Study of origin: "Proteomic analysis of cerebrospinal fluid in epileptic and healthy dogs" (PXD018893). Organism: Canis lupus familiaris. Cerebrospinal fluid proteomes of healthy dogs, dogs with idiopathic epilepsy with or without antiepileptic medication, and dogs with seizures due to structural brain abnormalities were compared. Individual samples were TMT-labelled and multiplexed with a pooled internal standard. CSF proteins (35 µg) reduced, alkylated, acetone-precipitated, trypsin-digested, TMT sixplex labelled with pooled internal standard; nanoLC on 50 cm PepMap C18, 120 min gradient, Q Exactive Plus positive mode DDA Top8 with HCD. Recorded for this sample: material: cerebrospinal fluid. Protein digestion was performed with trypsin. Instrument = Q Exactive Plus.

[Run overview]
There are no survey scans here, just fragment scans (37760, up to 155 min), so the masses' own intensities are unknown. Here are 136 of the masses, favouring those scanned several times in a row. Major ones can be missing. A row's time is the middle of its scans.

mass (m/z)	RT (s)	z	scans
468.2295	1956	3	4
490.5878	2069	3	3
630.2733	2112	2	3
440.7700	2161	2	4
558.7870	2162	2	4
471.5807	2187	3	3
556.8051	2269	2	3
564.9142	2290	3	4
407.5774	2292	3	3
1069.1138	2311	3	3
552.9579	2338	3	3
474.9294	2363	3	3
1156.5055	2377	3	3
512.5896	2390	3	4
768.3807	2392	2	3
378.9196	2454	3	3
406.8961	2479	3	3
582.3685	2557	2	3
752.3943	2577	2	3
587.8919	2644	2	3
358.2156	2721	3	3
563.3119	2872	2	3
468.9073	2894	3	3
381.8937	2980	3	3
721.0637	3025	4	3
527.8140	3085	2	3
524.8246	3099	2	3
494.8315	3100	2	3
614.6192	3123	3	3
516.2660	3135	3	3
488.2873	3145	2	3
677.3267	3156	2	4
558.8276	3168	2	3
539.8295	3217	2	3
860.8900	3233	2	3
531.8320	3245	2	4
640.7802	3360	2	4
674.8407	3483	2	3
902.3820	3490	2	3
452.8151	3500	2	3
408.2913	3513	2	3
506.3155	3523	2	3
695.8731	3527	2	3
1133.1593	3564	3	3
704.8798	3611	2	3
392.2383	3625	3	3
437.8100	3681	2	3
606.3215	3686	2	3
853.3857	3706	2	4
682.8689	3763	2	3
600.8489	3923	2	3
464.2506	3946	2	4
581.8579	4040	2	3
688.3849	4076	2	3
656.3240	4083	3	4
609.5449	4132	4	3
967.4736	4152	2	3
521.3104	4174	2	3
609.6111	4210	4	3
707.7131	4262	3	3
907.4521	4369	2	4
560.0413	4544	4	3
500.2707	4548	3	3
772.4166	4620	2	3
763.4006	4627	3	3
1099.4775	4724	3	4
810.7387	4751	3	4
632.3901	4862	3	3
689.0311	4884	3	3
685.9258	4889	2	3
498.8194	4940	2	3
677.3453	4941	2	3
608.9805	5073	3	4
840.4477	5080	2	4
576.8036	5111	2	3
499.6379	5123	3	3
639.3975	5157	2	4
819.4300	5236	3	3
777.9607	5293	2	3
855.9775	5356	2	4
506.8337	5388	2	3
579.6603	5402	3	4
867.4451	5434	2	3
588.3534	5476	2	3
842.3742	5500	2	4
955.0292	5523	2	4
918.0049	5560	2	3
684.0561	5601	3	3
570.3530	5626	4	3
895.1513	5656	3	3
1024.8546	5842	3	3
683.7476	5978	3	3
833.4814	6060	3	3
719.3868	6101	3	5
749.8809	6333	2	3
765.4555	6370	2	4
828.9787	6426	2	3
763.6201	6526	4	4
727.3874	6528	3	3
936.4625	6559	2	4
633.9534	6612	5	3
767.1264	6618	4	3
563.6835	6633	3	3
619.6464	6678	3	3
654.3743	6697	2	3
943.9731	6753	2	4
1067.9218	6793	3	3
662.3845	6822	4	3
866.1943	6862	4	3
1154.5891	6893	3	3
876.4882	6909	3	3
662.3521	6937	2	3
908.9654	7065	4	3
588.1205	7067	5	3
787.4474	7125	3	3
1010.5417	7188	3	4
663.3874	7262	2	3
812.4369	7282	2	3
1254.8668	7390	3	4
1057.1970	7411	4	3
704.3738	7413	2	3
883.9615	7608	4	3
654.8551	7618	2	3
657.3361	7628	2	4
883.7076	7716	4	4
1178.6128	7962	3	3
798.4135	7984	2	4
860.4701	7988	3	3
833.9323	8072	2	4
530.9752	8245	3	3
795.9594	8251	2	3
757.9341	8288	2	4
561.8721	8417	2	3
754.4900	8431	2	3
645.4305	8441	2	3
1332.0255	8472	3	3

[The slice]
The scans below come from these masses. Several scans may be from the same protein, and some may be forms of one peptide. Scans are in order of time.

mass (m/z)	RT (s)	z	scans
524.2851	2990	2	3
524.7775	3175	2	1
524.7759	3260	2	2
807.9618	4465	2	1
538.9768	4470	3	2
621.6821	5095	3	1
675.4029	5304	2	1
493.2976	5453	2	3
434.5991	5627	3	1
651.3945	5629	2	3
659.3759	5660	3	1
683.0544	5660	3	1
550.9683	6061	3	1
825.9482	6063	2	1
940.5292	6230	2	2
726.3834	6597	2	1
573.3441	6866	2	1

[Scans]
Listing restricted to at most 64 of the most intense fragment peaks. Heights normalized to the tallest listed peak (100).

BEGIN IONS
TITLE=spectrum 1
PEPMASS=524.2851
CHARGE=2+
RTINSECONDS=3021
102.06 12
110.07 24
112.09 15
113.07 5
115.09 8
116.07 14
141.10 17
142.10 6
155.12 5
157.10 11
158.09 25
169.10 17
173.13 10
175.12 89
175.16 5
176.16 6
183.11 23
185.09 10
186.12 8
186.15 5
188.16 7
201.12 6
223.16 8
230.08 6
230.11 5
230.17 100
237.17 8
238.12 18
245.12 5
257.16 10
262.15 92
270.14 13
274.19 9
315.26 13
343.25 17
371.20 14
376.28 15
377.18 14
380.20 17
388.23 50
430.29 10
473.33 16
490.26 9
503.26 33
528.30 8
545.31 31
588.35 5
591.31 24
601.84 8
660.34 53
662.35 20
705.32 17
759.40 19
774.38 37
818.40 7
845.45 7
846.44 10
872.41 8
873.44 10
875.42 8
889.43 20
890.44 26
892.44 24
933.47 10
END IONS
Identified fragments: 230.17 (intact tag), 175.12 (y1), 660.34 (b4), 388.23 (y3), 774.38 (b5), 503.26 (y4), 545.31 (b3), 158.09 (y1-NH3), 705.32 (y6), 343.25 (b1), 112.09 (imm. R-NH3), 371.20 (y3-NH3), 315.26 (a1), 257.16 (y2-NH3), 430.29 (b2), 274.19 (y2)
Ranking: {"(+229.16)-ISDDNVR": 0.99}
Source protein: Angiotensinogen (AGT, A0A8C0NFU3)

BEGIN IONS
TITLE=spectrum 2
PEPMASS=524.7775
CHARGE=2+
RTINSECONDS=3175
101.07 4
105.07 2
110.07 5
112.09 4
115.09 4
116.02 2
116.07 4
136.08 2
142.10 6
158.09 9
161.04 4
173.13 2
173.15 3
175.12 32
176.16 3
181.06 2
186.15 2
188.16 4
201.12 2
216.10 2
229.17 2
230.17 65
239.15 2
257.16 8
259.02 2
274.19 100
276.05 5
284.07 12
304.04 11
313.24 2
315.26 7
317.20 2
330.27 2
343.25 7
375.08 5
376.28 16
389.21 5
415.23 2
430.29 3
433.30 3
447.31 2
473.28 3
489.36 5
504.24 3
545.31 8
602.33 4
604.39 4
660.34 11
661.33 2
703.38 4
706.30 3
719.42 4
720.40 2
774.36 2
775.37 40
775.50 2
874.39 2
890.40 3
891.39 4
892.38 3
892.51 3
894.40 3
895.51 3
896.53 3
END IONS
Relative to scan 1, the neutral mass is about 0.98 Da heavier. Recurring here: scan 1's b1, b2, b3, b4, y1 and y2. Shifted by that mass: scan 1's b5 to 775.37, y3 to 389.21, y4 to 504.24, y6 to 706.30.
Identified fragments: 274.19 (y2), 230.17 (intact tag), 775.37 (b5), 175.12 (y1), 660.34 (b4), 158.09 (y1-NH3), 545.31 (b3), 257.16 (y2-NH3), 343.25 (b1), 315.26 (a1), 389.21 (y3), 112.09 (imm. R-NH3), 504.24 (y4), 706.30 (y6), 430.29 (b2)
Ranking: {"(+229.16)-ISDDN(+0.98)VR": 0.99}
Source protein: Angiotensinogen (AGT, A0A8C0NFU3)

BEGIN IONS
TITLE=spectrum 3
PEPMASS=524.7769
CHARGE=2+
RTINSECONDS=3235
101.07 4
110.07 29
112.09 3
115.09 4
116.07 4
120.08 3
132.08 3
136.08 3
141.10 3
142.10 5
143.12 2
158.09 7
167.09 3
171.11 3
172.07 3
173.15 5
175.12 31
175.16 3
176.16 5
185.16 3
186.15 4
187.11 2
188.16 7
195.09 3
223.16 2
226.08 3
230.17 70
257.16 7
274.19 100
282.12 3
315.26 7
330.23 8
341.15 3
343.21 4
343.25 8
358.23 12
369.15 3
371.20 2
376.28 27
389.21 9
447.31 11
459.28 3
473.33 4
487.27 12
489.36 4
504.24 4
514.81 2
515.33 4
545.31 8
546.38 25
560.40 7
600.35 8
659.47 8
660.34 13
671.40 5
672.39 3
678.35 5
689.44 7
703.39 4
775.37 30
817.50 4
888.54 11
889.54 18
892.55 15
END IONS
Same precursor as scan 2. The peaks in common include scan 2's b1, b3, b4, b5, y1, y2, y3 and y4.
Identified fragments: 274.19 (y2), 230.17 (intact tag), 175.12 (y1), 775.37 (b5), 660.34 (b4), 389.21 (y3), 545.31 (b3), 343.25 (b1), 158.09 (y1-NH3), 257.16 (y2-NH3), 315.26 (a1), 504.24 (y4), 112.09 (imm. R-NH3), 371.20 (y3-H2O)
Ranking: {"(+229.16)-ISDDN(+0.98)VR": 0.99}
Source protein: Angiotensinogen (AGT, A0A8C0NFU3)

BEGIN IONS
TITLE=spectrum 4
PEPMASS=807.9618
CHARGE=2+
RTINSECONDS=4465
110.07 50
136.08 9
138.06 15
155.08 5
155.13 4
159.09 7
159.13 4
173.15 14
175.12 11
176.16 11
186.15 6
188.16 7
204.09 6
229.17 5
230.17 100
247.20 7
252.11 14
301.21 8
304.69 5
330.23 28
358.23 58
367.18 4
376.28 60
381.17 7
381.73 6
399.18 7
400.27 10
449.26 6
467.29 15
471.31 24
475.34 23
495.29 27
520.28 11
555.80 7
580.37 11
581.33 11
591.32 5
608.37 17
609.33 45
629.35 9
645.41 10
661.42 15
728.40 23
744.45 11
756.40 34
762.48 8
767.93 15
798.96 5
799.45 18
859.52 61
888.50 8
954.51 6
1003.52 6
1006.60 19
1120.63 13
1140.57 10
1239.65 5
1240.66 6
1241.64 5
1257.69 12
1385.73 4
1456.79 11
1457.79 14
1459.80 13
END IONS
Identified fragments: 230.17 (intact tag), 859.52 (y5), 376.28 (y1), 358.23 (b1), 110.07 (imm. H), 609.33 (b3), 756.40 (b4), 330.23 (a1), 495.29 (b2), 475.34 (y2), 728.40 (a4), 1006.60 (y6), 799.45 (prec-NH3++), 661.42 (y3), 467.29 (a2), 252.11 (internal-HN), 1120.63 (y7), 1257.69 (y8), 581.33 (a3), 1140.57 (b7), 629.35 (y8++), 762.48 (y4), 399.18 (internal-HNF), 159.09 (imm. W), 1240.66 (y8-NH3), 1239.65 (b8), 798.96 (prec-H2O++), 591.32 (b3-H2O)
Ranking: {"(+229.16)-QHNFPTWVK(+229.16)": 0.99}
Source protein: Angiotensinogen (AGT, A0A8C0NFU3)

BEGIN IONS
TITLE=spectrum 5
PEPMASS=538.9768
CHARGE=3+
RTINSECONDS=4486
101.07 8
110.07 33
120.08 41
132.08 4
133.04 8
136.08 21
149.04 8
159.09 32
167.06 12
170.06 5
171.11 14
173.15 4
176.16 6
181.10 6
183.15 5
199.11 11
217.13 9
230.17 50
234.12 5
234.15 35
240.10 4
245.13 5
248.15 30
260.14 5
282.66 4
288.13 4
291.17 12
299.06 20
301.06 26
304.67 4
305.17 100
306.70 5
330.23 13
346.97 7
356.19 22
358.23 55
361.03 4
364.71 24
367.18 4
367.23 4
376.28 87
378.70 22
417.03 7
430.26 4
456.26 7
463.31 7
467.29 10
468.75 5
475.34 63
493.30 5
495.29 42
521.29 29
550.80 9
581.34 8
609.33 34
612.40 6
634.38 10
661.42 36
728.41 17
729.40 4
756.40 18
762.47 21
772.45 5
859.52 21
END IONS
Same neutral mass as scan 4, at another charge and at about the same time. Shared peaks include scan 4's b2, b3, b4, y1, y2, y3, y4 and y5.
Identified fragments: 305.17 (b3++), 376.28 (y1), 475.34 (y2), 358.23 (b1), 230.17 (intact tag), 495.29 (b2), 120.08 (imm. F), 661.42 (y3), 609.33 (b3), 110.07 (imm. H), 159.09 (imm. W), 248.15 (b2++), 378.70 (b4++), 762.47 (y4), 859.52 (y5), 756.40 (b4), 728.41 (a4), 171.11 (internal-PT-CO), 330.23 (a1), 199.11 (internal-PT), 467.29 (a2), 217.13 (internal-FP-CO), 101.07 (imm. Q), 581.34 (a3), 181.10 (internal-PT-H2O), 245.13 (internal-FP), 260.14 (internal-TW-CO), 468.75 (b6-H2O++), 288.13 (internal-TW), 430.26 (y5++)
Ranking: {"(+229.16)-QHNFPTWVK(+229.16)": 0.99}
Source protein: Angiotensinogen (AGT, A0A8C0NFU3)

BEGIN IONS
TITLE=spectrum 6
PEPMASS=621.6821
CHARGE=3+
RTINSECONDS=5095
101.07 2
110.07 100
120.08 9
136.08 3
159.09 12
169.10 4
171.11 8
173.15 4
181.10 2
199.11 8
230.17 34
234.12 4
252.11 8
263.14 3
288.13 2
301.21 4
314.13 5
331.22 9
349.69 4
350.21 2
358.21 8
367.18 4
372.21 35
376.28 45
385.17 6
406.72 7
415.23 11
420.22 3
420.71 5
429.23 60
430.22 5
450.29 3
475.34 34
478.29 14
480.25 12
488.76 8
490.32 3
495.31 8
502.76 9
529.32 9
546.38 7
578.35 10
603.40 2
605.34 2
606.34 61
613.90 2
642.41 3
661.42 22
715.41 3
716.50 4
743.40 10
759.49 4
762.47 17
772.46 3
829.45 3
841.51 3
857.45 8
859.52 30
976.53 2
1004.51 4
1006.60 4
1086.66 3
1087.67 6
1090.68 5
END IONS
Against scan 4, this peptide measures about 248.12 Da heavier. Shared peaks include that scan's y1, y2, y3, y4, y5 and y6. Shifted by that mass: that scan's b1 to 606.34 (b3 here), b2 to 743.40 (b4 here), b3 to 857.45 (b5 here), b4 to 1004.51 (b6 here).
Identified fragments: 110.07 (imm. H), 606.34 (b3), 429.23 (b5++), 376.28 (y1), 372.21 (b4++), 230.17 (intact tag), 475.34 (y2), 859.52 (y5), 661.42 (y3), 762.47 (y4), 478.29 (b2), 159.09 (imm. W), 578.35 (a3), 743.40 (b4), 502.76 (b6++), 331.22 (b1), 120.08 (imm. F), 252.11 (internal-HN), 857.45 (b5), 199.11 (internal-PT), 171.11 (internal-PT-CO), 420.71 (b5-NH3++), 1006.60 (y6), 1004.51 (b6), 715.41 (a4), 450.29 (a2), 420.22 (b5-H2O++), 841.51 (y5-H2O), 829.45 (a5), 181.10 (internal-PT-H2O), 288.13 (internal-TW), 101.07 (imm. Q), 976.53 (a6)
Ranking: {"(+229.16)-TFQHNFPTWVK(+229.16)": 0.99}
Source protein: Angiotensinogen (AGT, A0A8C0NFU3)

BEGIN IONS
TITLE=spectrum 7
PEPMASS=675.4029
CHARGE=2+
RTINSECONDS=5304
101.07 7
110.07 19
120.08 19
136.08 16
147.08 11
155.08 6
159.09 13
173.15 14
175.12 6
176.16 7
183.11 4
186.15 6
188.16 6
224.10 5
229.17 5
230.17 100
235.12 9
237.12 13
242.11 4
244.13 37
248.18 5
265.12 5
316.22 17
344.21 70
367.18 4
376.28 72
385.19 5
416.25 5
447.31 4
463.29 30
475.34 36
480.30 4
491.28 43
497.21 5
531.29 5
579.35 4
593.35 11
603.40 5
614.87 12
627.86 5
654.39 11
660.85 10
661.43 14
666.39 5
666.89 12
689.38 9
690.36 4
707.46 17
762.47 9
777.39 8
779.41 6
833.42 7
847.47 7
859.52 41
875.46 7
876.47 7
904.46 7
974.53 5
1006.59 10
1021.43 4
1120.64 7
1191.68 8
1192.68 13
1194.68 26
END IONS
Against scan 5, the neutral mass is about 265.12 Da lighter. The peaks in common include that scan's y1, y2, y3, y4 and y5. Shifted by that mass: scan 5's b3 to 344.21 (b1 here), b4 to 491.28 (b2 here).
Identified fragments: 230.17 (intact tag), 376.28 (y1), 344.21 (b1), 491.28 (b2), 859.52 (y5), 475.34 (y2), 463.29 (a2), 120.08 (imm. F), 316.22 (a1), 661.43 (y3), 159.09 (imm. W), 666.89 (prec-NH3++), 1006.59 (y6), 689.38 (b4), 762.47 (y4), 876.47 (b5 13C), 847.47 (a5), 875.46 (b5), 385.19 (internal-PTW), 974.53 (b6), 367.18 (internal-PTW-H2O)
Ranking: {"(+229.16)-NFPTWVK(+229.16)": 0.99}
Source protein: Angiotensinogen (AGT, A0A8C0NFU3)

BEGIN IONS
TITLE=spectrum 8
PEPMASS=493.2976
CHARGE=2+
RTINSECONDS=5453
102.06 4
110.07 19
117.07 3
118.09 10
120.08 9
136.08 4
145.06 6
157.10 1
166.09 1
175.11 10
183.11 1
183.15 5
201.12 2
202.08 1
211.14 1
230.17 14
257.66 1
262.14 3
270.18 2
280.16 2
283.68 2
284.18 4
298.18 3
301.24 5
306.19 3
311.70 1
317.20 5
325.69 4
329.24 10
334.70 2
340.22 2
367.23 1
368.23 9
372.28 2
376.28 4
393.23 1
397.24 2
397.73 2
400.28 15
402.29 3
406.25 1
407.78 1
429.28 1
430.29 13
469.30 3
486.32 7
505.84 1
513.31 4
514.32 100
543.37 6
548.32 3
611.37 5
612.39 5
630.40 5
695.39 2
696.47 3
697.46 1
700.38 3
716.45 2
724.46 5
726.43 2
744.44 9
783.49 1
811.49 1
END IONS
Identified fragments: 514.32 (b3), 400.28 (b2), 230.17 (intact tag), 118.09 (y1), 329.24 (b1), 175.11 (y2), 486.32 (a3), 145.06 (internal-SG), 301.24 (a1), 611.37 (b4), 183.15 (internal-PL-CO), 724.46 (b5), 262.14 (y3), 117.07 (internal-SG-CO), 298.18 (internal-PLS), 280.16 (internal-PLS-H2O), 372.28 (a2), 201.12 (internal-LS), 811.49 (b6), 211.14 (internal-PL), 157.10 (y2-H2O), 783.49 (a6), 183.11 (internal-LS-H2O)
Ranking: {"(+229.16)-VANPLSGV": 0.99}
Source protein: Angiotensinogen (AGT, A0A8C0NFU3)

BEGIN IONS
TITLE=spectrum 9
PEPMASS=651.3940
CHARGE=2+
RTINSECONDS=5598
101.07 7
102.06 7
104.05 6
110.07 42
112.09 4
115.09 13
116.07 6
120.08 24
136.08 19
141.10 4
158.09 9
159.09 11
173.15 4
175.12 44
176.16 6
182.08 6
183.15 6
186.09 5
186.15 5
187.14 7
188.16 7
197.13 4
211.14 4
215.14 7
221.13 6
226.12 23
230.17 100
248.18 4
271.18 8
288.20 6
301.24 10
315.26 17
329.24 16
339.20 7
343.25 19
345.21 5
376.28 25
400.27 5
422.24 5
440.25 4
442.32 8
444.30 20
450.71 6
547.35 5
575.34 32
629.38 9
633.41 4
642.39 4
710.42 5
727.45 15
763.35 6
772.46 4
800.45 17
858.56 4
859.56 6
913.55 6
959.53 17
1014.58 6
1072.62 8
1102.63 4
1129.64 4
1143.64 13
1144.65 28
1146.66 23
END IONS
Identified fragments: 230.17 (intact tag), 175.12 (y1), 575.34 (b3), 444.30 (b2), 343.25 (b1), 800.45 (b5), 959.53 (y8), 315.26 (a1), 727.45 (y6), 158.09 (y1-NH3), 271.18 (y2-NH3), 339.20 (internal-PQL), 101.07 (imm. Q), 1014.58 (b7), 288.20 (y2), 104.05 (imm. M), 710.42 (y6-NH3), 112.09 (imm. R-NH3), 642.39 (prec-H2O++), 440.25 (internal-PQLT), 772.46 (a5)
Ranking: {"(+229.16)-LTMPQLTLR": 0.99}
Source protein: Angiotensinogen (AGT, A0A8C0NFU3)

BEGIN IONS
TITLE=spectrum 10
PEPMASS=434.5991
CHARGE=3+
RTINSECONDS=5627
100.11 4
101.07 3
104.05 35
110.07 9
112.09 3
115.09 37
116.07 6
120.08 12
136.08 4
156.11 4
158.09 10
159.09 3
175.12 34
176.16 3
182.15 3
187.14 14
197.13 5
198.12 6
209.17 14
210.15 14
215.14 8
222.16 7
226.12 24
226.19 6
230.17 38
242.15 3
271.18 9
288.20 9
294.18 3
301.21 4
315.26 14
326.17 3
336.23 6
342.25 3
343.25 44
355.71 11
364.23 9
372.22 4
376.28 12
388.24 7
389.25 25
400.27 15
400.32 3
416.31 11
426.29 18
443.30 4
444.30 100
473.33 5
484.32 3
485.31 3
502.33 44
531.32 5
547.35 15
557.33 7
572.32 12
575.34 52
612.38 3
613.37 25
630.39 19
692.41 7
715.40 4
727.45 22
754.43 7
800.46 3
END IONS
The same neutral mass as scan 9, at another charge and at about the same time. Recurring here: scan 9's b1, b2, b3, b5, y1, y2 and y6.
Identified fragments: 444.30 (b2), 575.34 (b3), 343.25 (b1), 502.33 (y4), 230.17 (intact tag), 104.05 (imm. M), 175.12 (y1), 389.25 (y3), 613.37 (y5-NH3), 226.12 (internal-PQ), 727.45 (y6), 630.39 (y5), 426.29 (b2-H2O), 547.35 (a3), 315.26 (a1), 187.14 (internal-LT-CO), 416.31 (a2), 355.71 (y6-NH3++), 158.09 (y1-NH3), 364.23 (y6++), 288.20 (y2), 271.18 (y2-NH3), 215.14 (internal-LT), 557.33 (b3-H2O), 198.12 (internal-PQ-CO), 197.13 (internal-LT-H2O), 372.22 (y3-NH3), 101.07 (imm. Q), 484.32 (y4-H2O), 112.09 (imm. R-NH3), 800.46 (b5), 612.38 (y5-H2O), 485.31 (y4-NH3), 242.15 (internal-QL)
Ranking: {"(+229.16)-LTMPQLTLR": 0.99}
Source protein: Angiotensinogen (AGT, A0A8C0NFU3)

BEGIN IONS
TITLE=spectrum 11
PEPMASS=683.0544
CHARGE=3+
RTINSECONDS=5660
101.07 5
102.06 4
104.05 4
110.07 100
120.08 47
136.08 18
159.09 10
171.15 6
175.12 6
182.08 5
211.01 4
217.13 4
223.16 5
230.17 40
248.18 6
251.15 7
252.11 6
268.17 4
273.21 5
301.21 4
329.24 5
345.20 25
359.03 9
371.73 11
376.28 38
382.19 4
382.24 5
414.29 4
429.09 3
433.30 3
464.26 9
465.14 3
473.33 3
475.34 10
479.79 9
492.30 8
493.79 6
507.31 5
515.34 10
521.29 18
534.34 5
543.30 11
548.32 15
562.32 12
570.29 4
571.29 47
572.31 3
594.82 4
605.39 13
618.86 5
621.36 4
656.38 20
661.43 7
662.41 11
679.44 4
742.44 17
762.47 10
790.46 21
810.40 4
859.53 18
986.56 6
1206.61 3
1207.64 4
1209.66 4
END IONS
Against scan 6, the neutral mass is about 184.12 Da heavier. Recurring here: that scan's y1, y2, y4 and y5. Moved by the same mass, divided by the ion's charge: that scan's b1 to 515.34 (b3 here), b2 to 662.41 (b4 here), b3 to 790.46 (b5 here), b4++ to 464.26 (b6++ here), b5++ to 521.29 (b7++ here).
Identified fragments: 110.07 (imm. H), 120.08 (imm. F), 230.17 (intact tag), 376.28 (y1), 790.46 (b5), 521.29 (b7++), 859.53 (y5), 662.41 (b4), 515.34 (b3), 475.34 (y2), 159.09 (imm. W), 762.47 (y4), 464.26 (b6++), 252.11 (internal-HN), 101.07 (imm. Q), 273.21 (a1), 594.82 (b8++), 301.21 (b1), 414.29 (b2)
Ranking: {"(+229.16)-ALTFQHNFPTWVK(+229.16)": 0.99}
Source protein: Angiotensinogen (AGT, A0A8C0NFU3)

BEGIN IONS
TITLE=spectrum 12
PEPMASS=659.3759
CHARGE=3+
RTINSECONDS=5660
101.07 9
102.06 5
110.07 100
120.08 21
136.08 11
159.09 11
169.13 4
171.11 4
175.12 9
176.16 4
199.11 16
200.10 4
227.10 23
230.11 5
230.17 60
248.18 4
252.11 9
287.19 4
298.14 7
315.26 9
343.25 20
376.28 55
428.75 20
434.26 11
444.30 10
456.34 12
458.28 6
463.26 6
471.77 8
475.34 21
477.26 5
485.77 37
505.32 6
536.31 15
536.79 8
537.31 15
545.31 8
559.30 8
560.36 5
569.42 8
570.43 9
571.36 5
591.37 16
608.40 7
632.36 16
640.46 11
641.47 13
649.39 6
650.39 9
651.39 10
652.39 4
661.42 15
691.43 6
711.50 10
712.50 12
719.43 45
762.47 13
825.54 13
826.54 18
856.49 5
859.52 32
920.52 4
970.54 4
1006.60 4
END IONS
Relative to scan 11, the neutral mass is about 71.04 Da lighter. Shared peaks include that scan's y1, y2, y4 and y5. Moved by the same mass, divided by the ion's charge: scan 11's b2 to 343.25 (b1 here), b3 to 444.30 (b2 here), b4 to 591.37 (b3 here), b5 to 719.43 (b4 here), b6++ to 428.75 (b5++ here).
Identified fragments: 110.07 (imm. H), 230.17 (intact tag), 376.28 (y1), 719.43 (b4), 485.77 (b6++), 859.52 (y5), 475.34 (y2), 120.08 (imm. F), 343.25 (b1), 428.75 (b5++), 591.37 (b3), 199.11 (internal-PT), 661.42 (y3), 762.47 (y4), 159.09 (imm. W), 444.30 (b2), 101.07 (imm. Q), 252.11 (internal-HN), 315.26 (a1), 559.30 (b7++), 691.43 (a4), 856.49 (b5), 477.26 (b6-NH3++), 1006.60 (y6), 171.11 (internal-PT-CO)
Ranking: {"(+229.16)-LTFQHNFPTWVK(+229.16)": 0.99}
Source protein: Angiotensinogen (AGT, A0A8C0NFU3)

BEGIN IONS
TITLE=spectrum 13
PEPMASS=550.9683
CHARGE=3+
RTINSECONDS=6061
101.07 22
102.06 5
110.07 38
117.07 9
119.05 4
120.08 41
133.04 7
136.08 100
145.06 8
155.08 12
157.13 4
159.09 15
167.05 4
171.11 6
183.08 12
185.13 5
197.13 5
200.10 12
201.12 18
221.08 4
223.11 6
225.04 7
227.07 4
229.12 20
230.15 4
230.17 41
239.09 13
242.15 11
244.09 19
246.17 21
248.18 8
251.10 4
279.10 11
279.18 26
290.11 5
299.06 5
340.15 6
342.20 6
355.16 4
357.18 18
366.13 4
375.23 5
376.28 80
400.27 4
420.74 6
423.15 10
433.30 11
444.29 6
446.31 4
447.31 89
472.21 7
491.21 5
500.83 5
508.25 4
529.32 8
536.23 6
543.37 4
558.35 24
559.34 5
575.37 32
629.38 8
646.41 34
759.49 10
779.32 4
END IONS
Identified fragments: 136.08 (imm. Y), 447.31 (y2), 376.28 (y1), 230.17 (intact tag), 646.41 (y4), 575.37 (y3), 558.35 (y8++), 101.07 (imm. Q), 229.12 (internal-DL), 244.09 (internal-QD), 201.12 (internal-DL-CO), 357.18 (internal-DLQ), 200.10 (internal-AQ), 242.15 (internal-LQ), 279.10 (internal-YD), 759.49 (y5), 423.15 (b4), 117.07 (a2), 629.38 (y4-NH3), 145.06 (b2), 472.21 (internal-DLQD), 342.20 (internal-DLL), 223.11 (internal-SY-CO), 536.23 (b5), 290.11 (b3-H2O), 185.13 (internal-LA), 779.32 (b7), 251.10 (internal-SY), 157.13 (internal-LA-CO), 366.13 (internal-SYD)
Ranking: {"GSYDLQDLLAQAK(+229.16)": 0.99}
Source protein: Angiotensinogen (AGT, A0A8C0NFU3)

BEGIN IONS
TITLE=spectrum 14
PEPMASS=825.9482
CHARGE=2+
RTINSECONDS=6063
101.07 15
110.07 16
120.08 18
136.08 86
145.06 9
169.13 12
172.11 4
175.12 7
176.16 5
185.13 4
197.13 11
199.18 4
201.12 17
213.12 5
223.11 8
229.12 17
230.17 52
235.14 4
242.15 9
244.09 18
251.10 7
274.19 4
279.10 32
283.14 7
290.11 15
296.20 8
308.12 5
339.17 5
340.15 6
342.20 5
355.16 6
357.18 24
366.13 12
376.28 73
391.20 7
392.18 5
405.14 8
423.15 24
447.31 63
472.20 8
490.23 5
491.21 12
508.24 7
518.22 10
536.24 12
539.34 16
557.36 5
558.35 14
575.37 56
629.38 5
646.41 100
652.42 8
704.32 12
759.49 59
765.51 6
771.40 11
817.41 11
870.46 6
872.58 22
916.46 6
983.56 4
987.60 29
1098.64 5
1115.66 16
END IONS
Same neutral mass as scan 13, in a different charge state and at about the same time. Recurring here: scan 13's b2, b4, b5, y1, y2, y3, y4 and y5.
Identified fragments: 646.41 (y4), 136.08 (imm. Y), 376.28 (y1), 447.31 (y2), 759.49 (y5), 575.37 (y3), 230.17 (intact tag), 279.10 (internal-YD), 987.60 (y7), 357.18 (internal-DLQ), 423.15 (b4), 872.58 (y6), 244.09 (internal-QD), 229.12 (internal-DL), 201.12 (internal-DL-CO), 1115.66 (y8), 101.07 (imm. Q), 290.11 (b3-H2O), 536.24 (b5), 366.13 (internal-SYD), 518.22 (b5-H2O), 145.06 (b2), 242.15 (internal-LQ), 223.11 (internal-SY-CO), 405.14 (b4-H2O), 472.20 (internal-DLQD), 508.24 (a5), 251.10 (internal-SY), 629.38 (y4-NH3), 392.18 (internal-YDL), 1098.64 (y8-NH3), 308.12 (b3), 342.20 (internal-DLL), 557.36 (y3-H2O), 185.13 (internal-LA)
Ranking: {"GSYDLQDLLAQAK(+229.16)": 0.99}
Source protein: Angiotensinogen (AGT, A0A8C0NFU3)

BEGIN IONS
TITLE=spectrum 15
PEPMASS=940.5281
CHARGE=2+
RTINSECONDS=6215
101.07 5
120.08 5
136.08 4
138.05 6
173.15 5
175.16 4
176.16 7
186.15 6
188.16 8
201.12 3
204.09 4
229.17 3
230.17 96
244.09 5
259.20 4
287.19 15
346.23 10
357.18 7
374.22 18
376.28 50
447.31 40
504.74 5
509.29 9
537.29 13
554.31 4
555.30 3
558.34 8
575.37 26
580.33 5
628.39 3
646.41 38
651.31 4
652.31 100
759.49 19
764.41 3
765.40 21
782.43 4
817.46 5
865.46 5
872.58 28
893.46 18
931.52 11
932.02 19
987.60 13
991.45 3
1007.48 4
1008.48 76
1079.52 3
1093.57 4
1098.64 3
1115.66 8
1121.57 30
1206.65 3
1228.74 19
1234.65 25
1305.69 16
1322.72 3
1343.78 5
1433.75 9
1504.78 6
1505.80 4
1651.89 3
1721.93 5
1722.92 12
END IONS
Compared with scan 13, the neutral mass is about 229.16 Da heavier. The peaks in common include that scan's y1, y2, y3, y4 and y5. Shifted by that mass: that scan's b2 to 374.22, b4 to 652.31, b5 to 765.40, b7 to 1008.48.
Identified fragments: 652.31 (b4), 230.17 (intact tag), 1008.48 (b7), 376.28 (y1), 447.31 (y2), 646.41 (y4), 1121.57 (b8), 872.58 (y6), 575.37 (y3), 1234.65 (b9), 765.40 (b5), 1228.74 (y9), 759.49 (y5), 932.02 (prec-NH3++), 374.22 (b2), 893.46 (b6), 1305.69 (b10), 287.19 (b1), 537.29 (b3), 987.60 (y7), 931.52 (prec-H2O++), 346.23 (a2), 509.29 (a3), 1433.75 (b11), 1115.66 (y8), 357.18 (internal-DLQ), 1504.78 (b12), 244.09 (internal-QD), 865.46 (a6), 101.07 (imm. Q), 1343.78 (y10), 259.20 (a1), 136.08 (imm. Y), 1093.57 (a8), 1206.65 (a9), 1098.64 (y8-NH3), 991.45 (b7-NH3)
Ranking: {"(+229.16)-GSYDLQDLLAQAK(+229.16)": 0.99}
Source protein: Angiotensinogen (AGT, A0A8C0NFU3)

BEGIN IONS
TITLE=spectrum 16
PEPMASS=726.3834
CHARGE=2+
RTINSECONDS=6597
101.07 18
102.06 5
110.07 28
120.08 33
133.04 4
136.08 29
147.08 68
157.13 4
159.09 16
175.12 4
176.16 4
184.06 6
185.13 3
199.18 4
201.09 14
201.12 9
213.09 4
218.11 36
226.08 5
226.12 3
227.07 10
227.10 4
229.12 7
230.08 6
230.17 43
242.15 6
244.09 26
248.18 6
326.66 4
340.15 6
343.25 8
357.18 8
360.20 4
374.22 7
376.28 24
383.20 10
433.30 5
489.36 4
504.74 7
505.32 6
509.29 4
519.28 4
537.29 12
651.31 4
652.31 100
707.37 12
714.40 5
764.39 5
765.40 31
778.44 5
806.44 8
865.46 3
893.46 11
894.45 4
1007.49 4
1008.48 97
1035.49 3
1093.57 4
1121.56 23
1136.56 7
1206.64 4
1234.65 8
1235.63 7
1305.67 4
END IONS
Against scan 15, this peptide measures about 428.29 Da lighter. Shared peaks include scan 15's b2, b3, b4, b5, b6, b7, b8 and b9. Moved by the same mass: that scan's y3 to 147.08 (y1 here), y4 to 218.11 (y2 here).
Identified fragments: 652.31 (b4), 1008.48 (b7), 147.08 (y1), 230.17 (intact tag), 218.11 (y2), 765.40 (b5), 136.08 (imm. Y), 244.09 (internal-QD), 1121.56 (b8), 101.07 (imm. Q), 201.09 (y2-NH3), 537.29 (b3), 893.46 (b6), 201.12 (internal-DL-CO), 1234.65 (b9), 357.18 (internal-DLQ), 374.22 (b2), 229.12 (internal-DL), 242.15 (internal-LQ), 509.29 (a3), 157.13 (internal-LA-CO), 1093.57 (a8), 185.13 (internal-LA), 865.46 (a6)
Ranking: {"(+229.16)-GSYDLQDLLAQ": 0.99}
Source protein: Angiotensinogen (AGT, A0A8C0NFU3)

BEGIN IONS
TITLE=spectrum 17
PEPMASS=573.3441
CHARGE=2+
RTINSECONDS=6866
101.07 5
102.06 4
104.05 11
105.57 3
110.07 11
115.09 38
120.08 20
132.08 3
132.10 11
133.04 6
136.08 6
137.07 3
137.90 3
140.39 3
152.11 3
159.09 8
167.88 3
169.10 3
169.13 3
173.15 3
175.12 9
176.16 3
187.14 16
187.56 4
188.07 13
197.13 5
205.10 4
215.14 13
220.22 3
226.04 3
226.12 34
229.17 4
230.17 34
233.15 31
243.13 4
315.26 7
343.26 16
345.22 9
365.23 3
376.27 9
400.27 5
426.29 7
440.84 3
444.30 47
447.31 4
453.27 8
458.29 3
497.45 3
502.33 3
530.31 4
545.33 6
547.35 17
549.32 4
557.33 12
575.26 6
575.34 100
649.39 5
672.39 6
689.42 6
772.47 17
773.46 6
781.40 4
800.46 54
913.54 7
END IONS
Against scan 9, this peptide measures about 156.10 Da lighter. The peaks in common include that scan's b1, b2, b3 and b5. Moved by the same mass: that scan's y2 to 132.10 (y1 here).
Identified fragments: 575.34 (b3), 800.46 (b5), 444.30 (b2), 230.17 (intact tag), 226.12 (internal-PQ), 233.15 (y2), 547.35 (a3), 343.26 (b1), 215.14 (y2-H2O), 557.33 (b3-H2O), 104.05 (imm. M), 132.10 (y1), 913.54 (b6), 426.29 (b2-H2O), 315.26 (a1), 672.39 (b4), 101.07 (imm. Q)
Ranking: {"(+229.16)-LTMPQLTL": 0.99}
Source protein: Angiotensinogen (AGT, A0A8C0NFU3)

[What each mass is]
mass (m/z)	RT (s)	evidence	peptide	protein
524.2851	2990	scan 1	(+229.16)-ISDDNVR	AGT
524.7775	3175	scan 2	(+229.16)-ISDDN(+0.98)VR	AGT
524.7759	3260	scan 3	(+229.16)-ISDDN(+0.98)VR	AGT
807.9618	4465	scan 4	(+229.16)-QHNFPTWVK(+229.16)	AGT
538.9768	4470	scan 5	(+229.16)-QHNFPTWVK(+229.16)	AGT
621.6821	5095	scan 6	(+229.16)-TFQHNFPTWVK(+229.16)	AGT
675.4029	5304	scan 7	(+229.16)-NFPTWVK(+229.16)	AGT
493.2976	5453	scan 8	(+229.16)-VANPLSGV	AGT
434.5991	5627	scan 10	(+229.16)-LTMPQLTLR	AGT
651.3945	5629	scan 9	(+229.16)-LTMPQLTLR	AGT
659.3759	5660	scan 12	(+229.16)-LTFQHNFPTWVK(+229.16)	AGT
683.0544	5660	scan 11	(+229.16)-ALTFQHNFPTWVK(+229.16)	AGT
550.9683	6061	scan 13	GSYDLQDLLAQAK(+229.16)	AGT
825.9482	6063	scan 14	GSYDLQDLLAQAK(+229.16)	AGT
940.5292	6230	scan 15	(+229.16)-GSYDLQDLLAQAK(+229.16)	AGT
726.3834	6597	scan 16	(+229.16)-GSYDLQDLLAQ	AGT
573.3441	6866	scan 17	(+229.16)-LTMPQLTL	AGT

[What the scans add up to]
- Scans 1, 2, 3, 4, 5, 6, 7, 8, 9, 10, 11, 12, 13, 14, 15, 16 and 17: 11 peptides of Angiotensinogen (AGT, A0A8C0NFU3). These scans cover residues 411-423, 432-453, 467-473 and 532-539 of its 539 residues.